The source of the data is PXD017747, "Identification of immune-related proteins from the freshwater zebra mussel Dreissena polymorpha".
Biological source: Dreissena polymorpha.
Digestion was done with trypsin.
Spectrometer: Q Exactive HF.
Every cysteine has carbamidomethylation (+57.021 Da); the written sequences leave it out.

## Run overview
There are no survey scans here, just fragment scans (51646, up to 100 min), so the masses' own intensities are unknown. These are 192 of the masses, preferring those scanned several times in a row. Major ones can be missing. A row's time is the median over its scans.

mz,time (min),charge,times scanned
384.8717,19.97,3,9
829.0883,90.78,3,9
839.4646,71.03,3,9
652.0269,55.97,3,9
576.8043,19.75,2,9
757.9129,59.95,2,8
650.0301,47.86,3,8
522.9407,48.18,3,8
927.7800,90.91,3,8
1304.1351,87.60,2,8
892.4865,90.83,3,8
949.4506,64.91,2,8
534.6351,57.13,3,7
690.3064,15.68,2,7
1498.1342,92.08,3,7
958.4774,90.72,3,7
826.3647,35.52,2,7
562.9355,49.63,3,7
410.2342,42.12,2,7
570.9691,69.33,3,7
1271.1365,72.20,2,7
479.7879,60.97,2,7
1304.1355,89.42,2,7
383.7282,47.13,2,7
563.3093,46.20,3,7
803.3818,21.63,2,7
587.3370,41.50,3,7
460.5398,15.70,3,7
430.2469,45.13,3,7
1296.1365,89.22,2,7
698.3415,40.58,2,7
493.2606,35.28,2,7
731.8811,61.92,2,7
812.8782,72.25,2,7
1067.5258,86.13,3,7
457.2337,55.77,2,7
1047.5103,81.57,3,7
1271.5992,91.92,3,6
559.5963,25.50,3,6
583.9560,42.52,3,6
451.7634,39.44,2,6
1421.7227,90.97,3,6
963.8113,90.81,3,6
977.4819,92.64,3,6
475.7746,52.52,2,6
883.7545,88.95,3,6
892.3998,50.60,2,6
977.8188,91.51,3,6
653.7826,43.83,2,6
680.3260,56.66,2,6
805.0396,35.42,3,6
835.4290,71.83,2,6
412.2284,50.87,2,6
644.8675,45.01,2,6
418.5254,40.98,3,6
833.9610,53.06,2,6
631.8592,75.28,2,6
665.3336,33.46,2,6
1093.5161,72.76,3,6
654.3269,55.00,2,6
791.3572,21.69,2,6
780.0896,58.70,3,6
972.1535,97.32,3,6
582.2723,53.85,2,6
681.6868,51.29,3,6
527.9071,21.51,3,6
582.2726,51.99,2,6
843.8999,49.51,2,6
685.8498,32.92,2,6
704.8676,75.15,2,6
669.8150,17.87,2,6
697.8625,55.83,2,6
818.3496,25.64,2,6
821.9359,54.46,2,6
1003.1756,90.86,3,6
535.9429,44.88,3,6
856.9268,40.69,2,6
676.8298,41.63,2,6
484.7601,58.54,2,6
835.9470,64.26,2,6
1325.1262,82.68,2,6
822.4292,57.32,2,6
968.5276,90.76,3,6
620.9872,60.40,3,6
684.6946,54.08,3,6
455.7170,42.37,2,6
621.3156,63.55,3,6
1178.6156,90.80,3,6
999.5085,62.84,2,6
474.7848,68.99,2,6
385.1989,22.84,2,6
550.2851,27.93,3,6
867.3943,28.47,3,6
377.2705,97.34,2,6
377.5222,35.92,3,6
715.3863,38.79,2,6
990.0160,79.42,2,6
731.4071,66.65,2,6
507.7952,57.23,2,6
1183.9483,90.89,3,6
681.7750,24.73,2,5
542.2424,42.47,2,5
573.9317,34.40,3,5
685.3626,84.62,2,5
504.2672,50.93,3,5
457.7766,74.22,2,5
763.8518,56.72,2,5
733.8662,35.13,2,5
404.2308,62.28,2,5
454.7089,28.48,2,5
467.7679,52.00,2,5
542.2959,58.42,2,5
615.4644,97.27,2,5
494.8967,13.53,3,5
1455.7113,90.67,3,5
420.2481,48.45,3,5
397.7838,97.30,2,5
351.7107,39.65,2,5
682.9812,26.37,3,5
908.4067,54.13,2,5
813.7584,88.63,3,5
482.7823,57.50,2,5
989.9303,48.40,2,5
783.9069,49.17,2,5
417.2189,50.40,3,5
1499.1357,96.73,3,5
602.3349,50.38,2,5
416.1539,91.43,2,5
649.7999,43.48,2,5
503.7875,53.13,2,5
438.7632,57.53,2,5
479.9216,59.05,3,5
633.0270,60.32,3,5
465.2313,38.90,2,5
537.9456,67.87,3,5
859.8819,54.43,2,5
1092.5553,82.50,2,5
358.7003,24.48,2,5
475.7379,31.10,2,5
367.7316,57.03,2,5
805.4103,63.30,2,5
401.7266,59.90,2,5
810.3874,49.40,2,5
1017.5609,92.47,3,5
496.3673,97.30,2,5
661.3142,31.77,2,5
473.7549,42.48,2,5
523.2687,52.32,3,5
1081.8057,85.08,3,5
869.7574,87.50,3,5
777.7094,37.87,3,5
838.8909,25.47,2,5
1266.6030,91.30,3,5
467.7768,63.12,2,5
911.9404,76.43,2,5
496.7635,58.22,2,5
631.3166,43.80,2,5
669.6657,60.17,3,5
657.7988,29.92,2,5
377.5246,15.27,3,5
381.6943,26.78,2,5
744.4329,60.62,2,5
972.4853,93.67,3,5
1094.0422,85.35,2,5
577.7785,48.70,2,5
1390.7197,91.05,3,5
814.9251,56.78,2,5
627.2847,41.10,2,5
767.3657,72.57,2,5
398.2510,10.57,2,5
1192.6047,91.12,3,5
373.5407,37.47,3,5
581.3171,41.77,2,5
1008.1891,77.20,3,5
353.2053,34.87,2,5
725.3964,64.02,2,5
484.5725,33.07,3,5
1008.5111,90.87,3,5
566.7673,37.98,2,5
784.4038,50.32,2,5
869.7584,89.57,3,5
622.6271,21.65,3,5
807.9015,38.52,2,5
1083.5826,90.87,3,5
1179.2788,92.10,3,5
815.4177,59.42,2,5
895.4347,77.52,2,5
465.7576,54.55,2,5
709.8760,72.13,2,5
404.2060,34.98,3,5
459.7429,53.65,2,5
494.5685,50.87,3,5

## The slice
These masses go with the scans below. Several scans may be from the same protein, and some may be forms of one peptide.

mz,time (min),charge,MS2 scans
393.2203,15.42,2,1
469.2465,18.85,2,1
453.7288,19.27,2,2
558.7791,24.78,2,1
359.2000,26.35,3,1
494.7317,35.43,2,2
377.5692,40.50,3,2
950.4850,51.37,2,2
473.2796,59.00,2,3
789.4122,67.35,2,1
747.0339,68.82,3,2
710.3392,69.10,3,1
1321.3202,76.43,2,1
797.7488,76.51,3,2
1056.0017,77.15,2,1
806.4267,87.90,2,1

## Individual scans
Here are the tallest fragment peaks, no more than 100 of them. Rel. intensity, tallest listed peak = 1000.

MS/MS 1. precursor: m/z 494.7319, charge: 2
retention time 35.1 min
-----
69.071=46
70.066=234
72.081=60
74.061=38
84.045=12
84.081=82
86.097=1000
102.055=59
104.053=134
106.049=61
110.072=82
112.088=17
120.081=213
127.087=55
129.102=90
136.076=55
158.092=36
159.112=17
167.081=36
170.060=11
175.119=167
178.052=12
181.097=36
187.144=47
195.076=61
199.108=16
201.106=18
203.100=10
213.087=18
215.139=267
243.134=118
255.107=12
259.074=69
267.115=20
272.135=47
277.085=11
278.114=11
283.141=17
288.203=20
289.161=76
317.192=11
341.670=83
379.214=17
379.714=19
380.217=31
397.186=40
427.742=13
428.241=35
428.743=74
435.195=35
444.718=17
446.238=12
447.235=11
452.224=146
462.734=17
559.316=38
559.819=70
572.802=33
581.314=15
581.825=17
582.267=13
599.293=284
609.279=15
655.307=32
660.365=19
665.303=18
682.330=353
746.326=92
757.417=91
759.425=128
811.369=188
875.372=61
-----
Proposed peptide: IEM[+15.9949]FYNR (0.99)
From: Uncharacterized protein (DPMN_187128, A0A9D4DMR7)
What each peak is: 84.045 immonium E-18 | 86.097 immonium L/I | 102.055 immonium E | 104.053 immonium M | 112.088 immonium R-17 | 120.081 immonium F | 136.076 immonium Y | 158.092 y1-17 | 175.119 y1 | 215.139 a2 | 243.134 b2 | 259.074 int(EM[+15.9949]-18) | 272.135 y2-17 | 277.085 int(EM[+15.9949]) | 278.114 int(YN) | 289.161 y2 | 435.195 y3-17 | 452.224 y3 | 462.734 prec-64^2 | 582.267 y4-17 | 599.293 y4 | 682.330 y5-64 | 746.326 y5 | 811.369 y6-64 | 875.372 y6
Further peaks fit a co-eluting peptide: MPPTIEAAR (2+, m/z 493.26): 317.192 y3 | 446.238 y4 | 559.316 y5 | 660.365 y6 | 757.417 y7

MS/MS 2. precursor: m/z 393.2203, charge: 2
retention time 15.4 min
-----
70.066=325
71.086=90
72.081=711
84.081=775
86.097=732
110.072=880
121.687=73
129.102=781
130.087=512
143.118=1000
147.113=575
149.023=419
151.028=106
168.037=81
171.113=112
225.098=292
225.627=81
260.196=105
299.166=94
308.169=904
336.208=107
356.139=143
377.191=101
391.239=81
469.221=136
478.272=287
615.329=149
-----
Proposed peptide: AVHSMLK (0.99)
From: transketolase (DPMN_120763, A0A9D4JSG3)
What each peak is: 72.081 immonium V | 84.081 immonium K-17 | 86.097 immonium L/I | 110.072 immonium H | 129.102 y1-18 | 130.087 y1-17 | 143.118 a2 | 147.113 y1 | 171.113 b2 | 225.098 int(HS) | 260.196 y2 | 299.166 y5-18^2 | 308.169 b3 | 356.139 int(HSM) | 377.191 b4-18 | 391.239 y3 | 469.221 int(HSML) | 478.272 y4 | 615.329 y5

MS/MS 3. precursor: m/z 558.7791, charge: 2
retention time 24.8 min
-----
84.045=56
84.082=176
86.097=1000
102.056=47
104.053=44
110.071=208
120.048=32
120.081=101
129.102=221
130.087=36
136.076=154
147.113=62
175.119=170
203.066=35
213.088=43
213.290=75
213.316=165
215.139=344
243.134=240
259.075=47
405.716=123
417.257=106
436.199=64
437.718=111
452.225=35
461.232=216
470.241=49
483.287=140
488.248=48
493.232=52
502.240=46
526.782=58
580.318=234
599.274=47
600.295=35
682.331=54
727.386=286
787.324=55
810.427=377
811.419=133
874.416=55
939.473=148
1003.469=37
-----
Relative to scan 1, this peptide measures about 128.09 Da heavier. Shared peaks include scan 1's b2. Moved by the same mass: that scan's y2 to 417.257 (y3 here), y3 to 580.318 (y4 here), y4 to 727.386 (y5 here), y5 to 874.416 (y6 here), y6 to 1003.469 (y7 here).
Proposed peptide: IEM[+15.9949]FYNRK (0.99)
From: Uncharacterized protein (DPMN_187128, A0A9D4DMR7)
What each peak is: 84.045 immonium E-18 | 84.082 immonium K-17 | 86.097 immonium L/I | 102.056 immonium E | 104.053 immonium M | 120.081 immonium F | 129.102 y1-18 | 130.087 y1-17 | 136.076 immonium Y | 147.113 y1 | 215.139 a2 | 243.134 b2 | 405.716 y6-64^2 | 417.257 y3 | 437.718 y6^2 | 470.241 y7-64^2 | 493.232 y7-18^2 | 502.240 y7^2 | 526.782 prec-64^2 | 580.318 y4 | 727.386 y5 | 810.427 y6-64 | 874.416 y6 | 939.473 y7-64 | 1003.469 y7

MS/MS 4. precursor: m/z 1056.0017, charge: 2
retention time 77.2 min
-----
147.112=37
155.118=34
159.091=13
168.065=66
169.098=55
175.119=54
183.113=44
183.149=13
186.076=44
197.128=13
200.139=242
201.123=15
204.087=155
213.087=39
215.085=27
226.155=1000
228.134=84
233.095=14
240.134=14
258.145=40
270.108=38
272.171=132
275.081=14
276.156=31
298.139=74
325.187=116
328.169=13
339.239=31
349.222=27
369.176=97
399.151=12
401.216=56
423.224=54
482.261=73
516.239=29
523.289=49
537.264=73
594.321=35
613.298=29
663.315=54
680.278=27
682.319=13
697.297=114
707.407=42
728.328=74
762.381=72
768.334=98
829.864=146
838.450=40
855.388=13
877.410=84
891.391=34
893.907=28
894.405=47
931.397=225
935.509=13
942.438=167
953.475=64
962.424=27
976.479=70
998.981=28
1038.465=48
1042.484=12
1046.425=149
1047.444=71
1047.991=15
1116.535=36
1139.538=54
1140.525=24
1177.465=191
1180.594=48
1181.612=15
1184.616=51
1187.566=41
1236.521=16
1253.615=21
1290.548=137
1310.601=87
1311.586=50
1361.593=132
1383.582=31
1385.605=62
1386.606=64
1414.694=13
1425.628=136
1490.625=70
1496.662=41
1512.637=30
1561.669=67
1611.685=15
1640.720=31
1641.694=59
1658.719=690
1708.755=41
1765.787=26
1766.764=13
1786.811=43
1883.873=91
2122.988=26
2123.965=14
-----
Proposed peptide: NLTKPVD[-18.0106]ALMDYACNFEK (0.60); else NLT[-18.0106]KPVDALMDYACNFEK (0.25)
Localization is not certain.
From: Uncharacterized protein (DPMN_187128, A0A9D4DMR7)
What each peak is for the leading candidate: 147.112 y1 | 200.139 a2 | 228.134 b2 | 258.145 y2-18 | 276.156 y2 | 423.224 y3 | 537.264 y4 | 697.297 y5 | 768.334 y6 | 931.397 y7 | 942.438 y16^2 | 998.981 y17^2 | 1046.425 y8 | 1177.465 y9 | 1180.594 b11 | 1290.548 y10 | 1361.593 y11 | 1414.694 b13 | 1765.787 y15-17 | 1883.873 y16

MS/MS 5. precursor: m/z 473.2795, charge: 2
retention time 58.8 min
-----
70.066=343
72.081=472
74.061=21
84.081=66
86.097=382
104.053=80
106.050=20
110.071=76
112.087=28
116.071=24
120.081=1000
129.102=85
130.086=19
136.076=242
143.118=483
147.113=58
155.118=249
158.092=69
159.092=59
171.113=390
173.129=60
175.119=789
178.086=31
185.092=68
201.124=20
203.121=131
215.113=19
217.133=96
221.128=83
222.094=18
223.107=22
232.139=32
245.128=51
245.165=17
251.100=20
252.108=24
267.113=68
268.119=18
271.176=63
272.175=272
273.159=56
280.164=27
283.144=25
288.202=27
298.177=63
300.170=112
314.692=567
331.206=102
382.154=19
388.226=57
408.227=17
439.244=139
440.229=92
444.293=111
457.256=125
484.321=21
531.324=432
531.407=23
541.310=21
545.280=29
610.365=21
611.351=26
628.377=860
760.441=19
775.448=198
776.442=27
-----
Proposed peptide: GLFSGVLPR (0.85)
From: S-adenosylmethionine mitochondrial carrier protein (DPMN_163724, A0A9D4IRL5)
What each peak is: 70.066 immonium P | 72.081 immonium V | 86.097 immonium L/I | 112.087 immonium R-17 | 120.081 immonium F | 143.118 a2 | 158.092 y1-17 | 171.113 b2 | 175.119 y1 | 271.176 y5^2 | 272.175 y2 | 300.170 b3-18 | 314.692 y6^2 | 388.226 y7^2 | 484.321 y4 | 610.365 y6-18 | 611.351 y6-17 | 628.377 y6 | 775.448 y7

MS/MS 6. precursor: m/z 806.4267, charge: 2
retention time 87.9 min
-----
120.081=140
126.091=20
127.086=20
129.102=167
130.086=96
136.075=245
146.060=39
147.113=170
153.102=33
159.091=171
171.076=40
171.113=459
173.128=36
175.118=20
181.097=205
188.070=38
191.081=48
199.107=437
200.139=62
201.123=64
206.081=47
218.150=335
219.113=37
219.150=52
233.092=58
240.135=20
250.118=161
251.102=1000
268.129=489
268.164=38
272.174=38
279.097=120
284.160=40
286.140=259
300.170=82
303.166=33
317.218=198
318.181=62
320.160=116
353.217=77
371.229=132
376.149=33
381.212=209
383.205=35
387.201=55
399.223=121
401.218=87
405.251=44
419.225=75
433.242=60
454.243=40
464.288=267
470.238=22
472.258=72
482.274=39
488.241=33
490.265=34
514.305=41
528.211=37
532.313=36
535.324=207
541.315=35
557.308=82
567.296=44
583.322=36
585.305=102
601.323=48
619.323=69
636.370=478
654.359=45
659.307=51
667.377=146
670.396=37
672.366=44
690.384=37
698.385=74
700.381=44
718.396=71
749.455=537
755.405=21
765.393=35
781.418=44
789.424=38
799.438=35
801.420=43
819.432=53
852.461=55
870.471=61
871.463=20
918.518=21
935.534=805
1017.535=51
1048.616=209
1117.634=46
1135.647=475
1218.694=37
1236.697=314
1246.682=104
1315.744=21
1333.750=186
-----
Proposed peptide: N[+0.9840]YPTSLWLTAFVAK (0.95)
From: Uncharacterized protein (DPMN_187128, A0A9D4DMR7)
What each peak is: 120.081 immonium F | 129.102 y1-18 | 130.086 y1-17 | 136.075 immonium Y | 147.113 y1 | 159.091 immonium W | 171.113 int(VA) | 181.097 int(PT-18) | 199.107 int(PT) | 200.139 y2-18 | 201.123 y2-17 | 218.150 y2 | 219.113 int(AF) | 219.150 y2 isotope | 251.102 a2 | 268.129 int(PTS-18) | 272.174 int(LW-28) | 279.097 b2 | 286.140 int(PTS) | 300.170 int(LW) | 317.218 y3 | 318.181 int(AFV) | 320.160 int(TAF) | 376.149 b3 | 383.205 int(WLT-18) | 387.201 int(SLW) | 399.223 int(PTSL) | 401.218 int(WLT) | 419.225 int(TAFV) | 433.242 int(LTAF) | 464.288 y4 | 514.305 int(LWLT) | 535.324 y5 | 585.305 int(PTSLW) | 636.370 y6 | 659.307 b6-18 | 667.377 y12^2 | 698.385 int(PTSLWL) | 749.455 y7 | 935.534 y8 | 1048.616 y9 | 1117.634 y10-18 | 1135.647 y10 | 1218.694 y11-18 | 1236.697 y11 | 1315.744 y12-18 | 1333.750 y12

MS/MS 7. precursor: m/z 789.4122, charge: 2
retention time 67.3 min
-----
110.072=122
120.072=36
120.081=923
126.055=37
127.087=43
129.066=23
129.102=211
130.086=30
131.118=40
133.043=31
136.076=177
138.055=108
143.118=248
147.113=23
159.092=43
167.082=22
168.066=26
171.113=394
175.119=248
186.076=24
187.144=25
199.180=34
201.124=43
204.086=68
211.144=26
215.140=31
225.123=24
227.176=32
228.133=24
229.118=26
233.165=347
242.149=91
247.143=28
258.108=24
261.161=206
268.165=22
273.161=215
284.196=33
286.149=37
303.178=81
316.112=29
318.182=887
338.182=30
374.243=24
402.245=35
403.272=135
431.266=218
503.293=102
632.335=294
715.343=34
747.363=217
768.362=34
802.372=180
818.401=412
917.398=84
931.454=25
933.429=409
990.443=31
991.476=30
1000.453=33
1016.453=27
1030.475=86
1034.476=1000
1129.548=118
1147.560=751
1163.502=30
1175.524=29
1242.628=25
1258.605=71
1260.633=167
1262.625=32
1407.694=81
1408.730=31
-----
Proposed peptide: AVFILTDADETVQR (0.75)
What each peak is: 120.081 immonium F | 143.118 a2 | 171.113 b2 | 175.119 y1 | 187.144 int(LT-28) | 199.180 int(IL-28) | 201.124 int(TV) | 215.140 int(LT) | 227.176 int(IL) | 228.133 int(VQ) | 233.165 int(FI-28) | 247.143 int(VF) | 261.161 int(FI) | 286.149 y2-17 | 303.178 y2 | 316.112 int(ADE) | 318.182 b3 | 374.243 int(FIL) | 402.245 y3 | 403.272 a4 | 431.266 b4 | 503.293 y4 | 632.335 y5 | 747.363 y6 | 818.401 y7 | 933.429 y8 | 1034.476 y9 | 1129.548 y10-18 | 1147.560 y10 | 1242.628 y11-18 | 1260.633 y11

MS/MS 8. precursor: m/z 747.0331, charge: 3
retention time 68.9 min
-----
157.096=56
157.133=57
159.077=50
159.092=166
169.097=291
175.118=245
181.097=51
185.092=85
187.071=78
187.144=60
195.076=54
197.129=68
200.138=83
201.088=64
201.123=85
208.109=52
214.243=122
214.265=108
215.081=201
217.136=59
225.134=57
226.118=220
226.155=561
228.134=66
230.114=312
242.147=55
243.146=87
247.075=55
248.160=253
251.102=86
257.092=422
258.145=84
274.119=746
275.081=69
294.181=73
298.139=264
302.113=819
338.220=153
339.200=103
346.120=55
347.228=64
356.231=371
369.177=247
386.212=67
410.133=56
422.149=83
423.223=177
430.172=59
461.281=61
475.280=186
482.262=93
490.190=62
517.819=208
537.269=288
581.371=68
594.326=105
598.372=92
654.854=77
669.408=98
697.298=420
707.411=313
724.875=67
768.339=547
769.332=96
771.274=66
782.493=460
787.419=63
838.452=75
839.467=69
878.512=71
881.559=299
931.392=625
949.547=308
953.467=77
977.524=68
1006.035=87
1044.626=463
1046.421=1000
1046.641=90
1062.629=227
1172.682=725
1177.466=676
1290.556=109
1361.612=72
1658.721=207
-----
Proposed peptide: KNLT[-18.0106]KPVDALMDYACNFEK (0.50); else KNLTKPVD[-18.0106]ALMDYACNFEK (0.35)
Localization is not certain.
From: Uncharacterized protein (DPMN_187128, A0A9D4DMR7)
What each peak is for the leading candidate: 225.134 b2-18 | 226.118 b2-17 | 243.146 b2 | 258.145 y2-18 | 338.220 b3-18 | 339.200 b3-17 | 346.120 int(ACN) | 356.231 b3 | 422.149 int(CNF) | 423.223 y3 | 475.280 b9^2 | 537.269 y4 | 654.854 b12^2 | 697.298 y5 | 768.339 y6 | 878.512 b8 | 931.392 y7 | 949.547 b9 | 1044.626 b10-18 | 1046.421 y8 | 1062.629 b10 | 1177.466 y9 | 1290.556 y10

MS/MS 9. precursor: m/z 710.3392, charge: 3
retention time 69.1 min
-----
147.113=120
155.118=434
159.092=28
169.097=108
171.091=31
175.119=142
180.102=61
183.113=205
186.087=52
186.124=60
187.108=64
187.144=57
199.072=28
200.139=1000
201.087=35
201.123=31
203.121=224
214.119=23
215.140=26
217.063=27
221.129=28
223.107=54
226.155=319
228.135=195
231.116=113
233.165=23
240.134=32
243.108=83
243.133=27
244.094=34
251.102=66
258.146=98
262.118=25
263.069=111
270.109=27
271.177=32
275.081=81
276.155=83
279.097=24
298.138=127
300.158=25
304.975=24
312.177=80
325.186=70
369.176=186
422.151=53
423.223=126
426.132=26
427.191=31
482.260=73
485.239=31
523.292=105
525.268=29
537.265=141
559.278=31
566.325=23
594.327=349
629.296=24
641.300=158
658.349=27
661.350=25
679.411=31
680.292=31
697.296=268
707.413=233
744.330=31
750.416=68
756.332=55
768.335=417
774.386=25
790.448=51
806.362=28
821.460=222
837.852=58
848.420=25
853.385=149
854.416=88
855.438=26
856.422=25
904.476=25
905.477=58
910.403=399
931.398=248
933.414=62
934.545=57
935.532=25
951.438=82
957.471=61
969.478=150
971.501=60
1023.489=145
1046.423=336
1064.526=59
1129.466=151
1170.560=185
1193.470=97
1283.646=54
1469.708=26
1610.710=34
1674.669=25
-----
Proposed peptide: NLTKPVDALMDYACNFEK (0.98)
From: Uncharacterized protein (DPMN_187128, A0A9D4DMR7)
What each peak is: 147.113 y1 | 200.139 a2 | 228.135 b2 | 258.146 y2-18 | 276.155 y2 | 300.158 int(DAL) | 422.151 int(CNF) | 423.223 y3 | 537.265 y4 | 697.296 y5 | 750.416 b7-18 | 768.335 y6 | 821.460 b8-18 | 931.398 y7 | 934.545 b9-18 | 951.438 y16^2 | 1046.423 y8

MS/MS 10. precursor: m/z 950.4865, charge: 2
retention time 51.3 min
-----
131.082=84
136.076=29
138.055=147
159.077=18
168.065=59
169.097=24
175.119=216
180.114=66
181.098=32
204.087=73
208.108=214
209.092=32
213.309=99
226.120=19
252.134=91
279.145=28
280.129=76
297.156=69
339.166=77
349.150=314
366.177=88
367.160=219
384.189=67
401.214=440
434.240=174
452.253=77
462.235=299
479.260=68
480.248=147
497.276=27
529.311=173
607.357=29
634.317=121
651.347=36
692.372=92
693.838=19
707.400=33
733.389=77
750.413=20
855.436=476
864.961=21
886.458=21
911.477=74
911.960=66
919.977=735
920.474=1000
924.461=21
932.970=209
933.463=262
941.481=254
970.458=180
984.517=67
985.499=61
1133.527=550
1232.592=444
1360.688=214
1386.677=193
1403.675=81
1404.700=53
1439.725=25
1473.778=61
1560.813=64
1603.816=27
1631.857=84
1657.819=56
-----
Proposed peptide: QPASIK[+43.0058]VYDYYKPER (0.70); else QPASLK[+43.0058]VYDYYKPER (0.20)
Mass alone cannot separate the I and L versions.
From: Uncharacterized protein (DPMN_187128, A0A9D4DMR7)
What each peak is for the leading candidate: 131.082 int(AS-28) | 136.076 immonium Y | 159.077 int(AS) | 169.097 int(PA) | 175.119 y1 | 208.108 b2-18 | 209.092 b2-17 | 226.120 b2 | 279.145 b3-18 | 280.129 b3-17 | 297.156 b3 | 366.177 b4-18 | 367.160 b4-17 | 384.189 b4 | 401.214 y3 | 434.240 int(K[+43.0058]VY) | 479.260 b5-18 | 480.248 b5-17 | 497.276 b5 | 529.311 y4 | 651.347 b6-17 | 692.372 y5 | 693.838 y10-17^2 | 750.413 b7-17 | 855.436 y6 | 886.458 y14^2 | 941.481 prec-18^2 | 970.458 y7 | 1133.527 y8 | 1232.592 y9 | 1386.677 y10-17 | 1403.675 y10 | 1603.816 y12 | 1657.819 y13-17

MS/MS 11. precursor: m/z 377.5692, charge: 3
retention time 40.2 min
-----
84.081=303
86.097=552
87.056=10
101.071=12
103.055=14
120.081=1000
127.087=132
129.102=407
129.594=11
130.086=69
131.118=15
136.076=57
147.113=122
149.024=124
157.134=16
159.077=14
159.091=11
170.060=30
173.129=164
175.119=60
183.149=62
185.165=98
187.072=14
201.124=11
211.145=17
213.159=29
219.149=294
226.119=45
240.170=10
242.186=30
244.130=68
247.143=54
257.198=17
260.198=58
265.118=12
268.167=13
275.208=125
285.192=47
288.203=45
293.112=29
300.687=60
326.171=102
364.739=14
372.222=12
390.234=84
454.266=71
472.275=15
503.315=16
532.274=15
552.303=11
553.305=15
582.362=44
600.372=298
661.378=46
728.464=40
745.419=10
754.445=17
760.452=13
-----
Proposed peptide: unassigned

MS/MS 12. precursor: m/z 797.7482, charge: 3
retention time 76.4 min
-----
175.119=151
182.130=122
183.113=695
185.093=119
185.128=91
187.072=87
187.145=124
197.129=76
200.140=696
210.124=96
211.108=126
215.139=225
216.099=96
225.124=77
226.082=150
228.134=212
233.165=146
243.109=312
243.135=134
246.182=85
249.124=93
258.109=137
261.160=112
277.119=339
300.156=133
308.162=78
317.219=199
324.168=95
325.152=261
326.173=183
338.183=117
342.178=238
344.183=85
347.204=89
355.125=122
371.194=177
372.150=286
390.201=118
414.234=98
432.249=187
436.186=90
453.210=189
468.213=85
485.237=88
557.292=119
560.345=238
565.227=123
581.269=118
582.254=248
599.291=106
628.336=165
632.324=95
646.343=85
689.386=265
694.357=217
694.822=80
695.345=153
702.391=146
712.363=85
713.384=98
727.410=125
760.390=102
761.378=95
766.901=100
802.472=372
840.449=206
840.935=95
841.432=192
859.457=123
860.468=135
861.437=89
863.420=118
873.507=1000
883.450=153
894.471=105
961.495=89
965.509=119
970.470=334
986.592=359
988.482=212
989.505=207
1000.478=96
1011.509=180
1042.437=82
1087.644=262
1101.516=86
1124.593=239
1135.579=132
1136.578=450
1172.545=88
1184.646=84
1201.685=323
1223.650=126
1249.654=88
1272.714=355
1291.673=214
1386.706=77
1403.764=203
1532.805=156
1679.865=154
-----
Proposed peptide: QVNQELFEMALKVSQASLAQ[+0.9840]R (0.85); else QVNQELFEMALKVSQ[+0.9840]ASLAQR (0.10)
Localization is not certain.
From: Uncharacterized protein (DPMN_187128, A0A9D4DMR7)
What each peak is for the leading candidate: 175.119 y1 | 200.140 a2 | 210.124 b2-18 | 211.108 b2-17 | 228.134 b2 | 324.168 b3-18 | 325.152 b3-17 | 342.178 b3 | 371.194 int(QEL) | 372.150 int(NQE) | 390.201 int(ELF) | 453.210 b4-17 | 485.237 int(NQEL) | 581.269 b5-18 | 582.254 b5-17 | 628.336 y6-18 | 646.343 y6 | 694.357 b6-18 | 695.345 b6-17 | 702.391 y13^2 | 712.363 b6 | 766.901 y14^2 | 840.449 y15^2 | 841.432 b7-18 | 861.437 y8 | 961.495 y17^2 | 970.470 b8-18 | 988.482 b8 | 1101.516 b9-18 | 1172.545 b10-18 | 1184.646 y11-17 | 1201.685 y11 | 1272.714 y12 | 1403.764 y13 | 1532.805 y14 | 1679.865 y15

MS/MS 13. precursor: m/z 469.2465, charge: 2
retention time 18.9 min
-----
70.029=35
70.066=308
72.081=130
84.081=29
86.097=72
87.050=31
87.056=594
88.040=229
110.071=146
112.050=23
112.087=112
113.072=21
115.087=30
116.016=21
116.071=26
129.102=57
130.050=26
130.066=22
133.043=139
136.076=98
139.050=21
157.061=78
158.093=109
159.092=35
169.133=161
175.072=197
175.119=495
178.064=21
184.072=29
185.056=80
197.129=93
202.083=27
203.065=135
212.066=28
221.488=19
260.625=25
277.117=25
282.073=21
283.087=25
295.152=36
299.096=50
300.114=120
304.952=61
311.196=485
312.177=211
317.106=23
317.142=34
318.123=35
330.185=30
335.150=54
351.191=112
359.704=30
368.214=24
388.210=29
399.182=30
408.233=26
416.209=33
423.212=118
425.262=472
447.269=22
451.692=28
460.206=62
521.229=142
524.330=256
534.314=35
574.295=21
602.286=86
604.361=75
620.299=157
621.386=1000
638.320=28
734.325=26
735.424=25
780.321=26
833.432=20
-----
Proposed peptide: DSNPVIHR (0.99)
From: Uncharacterized protein (DPMN_187128, A0A9D4DMR7)
What each peak is: 70.066 immonium P | 72.081 immonium V | 86.097 immonium L/I | 87.056 immonium N | 88.040 a1 | 110.071 immonium H | 112.087 immonium R-17 | 158.093 y1-17 | 169.133 int(PV-28) | 175.072 a2 | 175.119 y1 | 184.072 int(SN-18) | 185.056 b2-18 | 197.129 int(PV) | 202.083 int(SN) | 203.065 b2 | 295.152 y2-17 | 299.096 b3-18 | 311.196 y5^2 | 312.177 y2 | 317.106 b3 | 359.704 y6-17^2 | 368.214 y6^2 | 408.233 y3-17 | 425.262 y3 | 447.269 int(PVIH) | 524.330 y4 | 604.361 y5-17 | 621.386 y5 | 735.424 y6

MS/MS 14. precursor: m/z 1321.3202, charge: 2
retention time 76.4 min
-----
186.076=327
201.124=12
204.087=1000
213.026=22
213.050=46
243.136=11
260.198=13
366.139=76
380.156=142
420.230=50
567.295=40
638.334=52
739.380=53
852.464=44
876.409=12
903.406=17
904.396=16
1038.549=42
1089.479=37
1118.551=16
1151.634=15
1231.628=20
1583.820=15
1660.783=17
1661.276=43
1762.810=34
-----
Proposed peptide: no confident match

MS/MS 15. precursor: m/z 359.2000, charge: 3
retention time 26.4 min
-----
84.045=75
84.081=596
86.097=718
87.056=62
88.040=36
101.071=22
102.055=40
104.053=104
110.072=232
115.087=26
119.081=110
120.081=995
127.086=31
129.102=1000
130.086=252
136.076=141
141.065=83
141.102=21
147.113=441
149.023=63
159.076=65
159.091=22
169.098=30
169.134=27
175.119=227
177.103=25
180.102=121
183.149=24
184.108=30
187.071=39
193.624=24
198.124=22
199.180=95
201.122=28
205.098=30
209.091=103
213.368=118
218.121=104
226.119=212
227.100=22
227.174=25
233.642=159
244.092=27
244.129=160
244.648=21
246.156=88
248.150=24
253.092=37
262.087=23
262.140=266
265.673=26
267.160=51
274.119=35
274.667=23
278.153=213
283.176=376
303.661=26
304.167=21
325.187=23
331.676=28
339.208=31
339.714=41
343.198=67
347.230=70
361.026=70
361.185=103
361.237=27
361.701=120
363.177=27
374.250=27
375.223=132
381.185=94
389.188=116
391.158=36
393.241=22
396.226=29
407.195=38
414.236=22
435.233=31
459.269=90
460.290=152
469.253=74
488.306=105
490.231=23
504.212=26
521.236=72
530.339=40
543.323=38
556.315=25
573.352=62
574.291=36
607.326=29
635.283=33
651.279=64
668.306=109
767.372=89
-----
Proposed peptide: none found

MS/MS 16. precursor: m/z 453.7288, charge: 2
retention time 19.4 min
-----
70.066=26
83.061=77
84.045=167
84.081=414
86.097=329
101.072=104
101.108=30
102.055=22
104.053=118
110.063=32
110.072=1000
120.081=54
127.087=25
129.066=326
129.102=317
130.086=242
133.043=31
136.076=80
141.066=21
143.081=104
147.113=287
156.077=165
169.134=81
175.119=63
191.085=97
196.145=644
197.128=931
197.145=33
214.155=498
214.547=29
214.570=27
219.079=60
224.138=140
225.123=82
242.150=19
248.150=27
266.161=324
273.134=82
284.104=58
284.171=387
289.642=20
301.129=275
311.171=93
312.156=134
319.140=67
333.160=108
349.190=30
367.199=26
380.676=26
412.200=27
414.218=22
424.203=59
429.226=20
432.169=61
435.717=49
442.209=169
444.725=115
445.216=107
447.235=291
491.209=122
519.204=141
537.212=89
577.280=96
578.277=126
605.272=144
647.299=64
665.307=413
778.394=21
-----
Proposed peptide: QISMYHK (0.99)
From: Uncharacterized protein (DPMN_187128, A0A9D4DMR7)
What each peak is: 84.045 immonium Q-17 | 84.081 immonium K-17 | 86.097 immonium L/I | 101.072 a1 | 101.108 immonium K | 104.053 immonium M | 110.072 immonium H | 129.102 y1-18 | 130.086 y1-17 | 136.076 immonium Y | 147.113 y1 | 191.085 int(SM-28) | 214.155 a2 | 219.079 int(SM) | 224.138 b2-18 | 225.123 b2-17 | 242.150 b2 | 266.161 y2-18 | 273.134 int(YH-28) | 284.171 y2 | 289.642 y4^2 | 301.129 int(YH) | 311.171 b3-18 | 312.156 b3-17 | 333.160 y5^2 | 380.676 b6^2 | 429.226 y3-18 | 432.169 int(MYH) | 442.209 b4-18 | 444.725 prec-18^2 | 445.216 prec-17^2 | 447.235 y3 | 519.204 int(SMYH) | 578.277 y4 | 605.272 b5-18 | 647.299 y5-18 | 665.307 y5 | 778.394 y6

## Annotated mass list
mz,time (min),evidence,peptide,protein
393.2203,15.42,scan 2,AVHSMLK,transketolase (A0A9D4JSG3)
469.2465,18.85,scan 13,DSNPVIHR,Uncharacterized protein (A0A9D4DMR7)
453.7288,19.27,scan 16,QISMYHK,Uncharacterized protein (A0A9D4DMR7)
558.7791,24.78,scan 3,IEM[+15.9949]FYNRK,Uncharacterized protein (A0A9D4DMR7)
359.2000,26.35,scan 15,unknown,-
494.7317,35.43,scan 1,IEM[+15.9949]FYNR,Uncharacterized protein (A0A9D4DMR7)
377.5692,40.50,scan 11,unknown,-
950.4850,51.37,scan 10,QPASIK[+43.0058]VYDYYKPER (I or L uncertain),Uncharacterized protein (A0A9D4DMR7)
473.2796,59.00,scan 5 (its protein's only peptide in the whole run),GLFSGVLPR,S-adenosylmethionine mitochondrial carrier protein (A0A9D4IRL5) (rests on one peptide)
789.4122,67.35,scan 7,AVFILTDADETVQR (uncertain),-
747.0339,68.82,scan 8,KNLT[-18.0106]KPVDALMDYACNFEK (site uncertain),Uncharacterized protein (A0A9D4DMR7)
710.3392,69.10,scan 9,NLTKPVDALMDYACNFEK,Uncharacterized protein (A0A9D4DMR7)
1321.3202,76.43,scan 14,unknown,-
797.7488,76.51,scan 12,QVNQELFEMALKVSQASLAQ[+0.9840]R (site uncertain),Uncharacterized protein (A0A9D4DMR7)
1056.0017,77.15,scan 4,NLTKPVD[-18.0106]ALMDYACNFEK (site uncertain),Uncharacterized protein (A0A9D4DMR7)
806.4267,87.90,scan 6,N[+0.9840]YPTSLWLTAFVAK,Uncharacterized protein (A0A9D4DMR7)

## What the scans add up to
- Scans 1, 3, 4, 6, 8, 9, 10, 12, 13 and 16: 9 peptides of Uncharacterized protein (DPMN_187128, A0A9D4DMR7). These scans cover residues 286-292, 302-315, 353-360, 581-588, 748-762 and 799-838 of its 957 residues.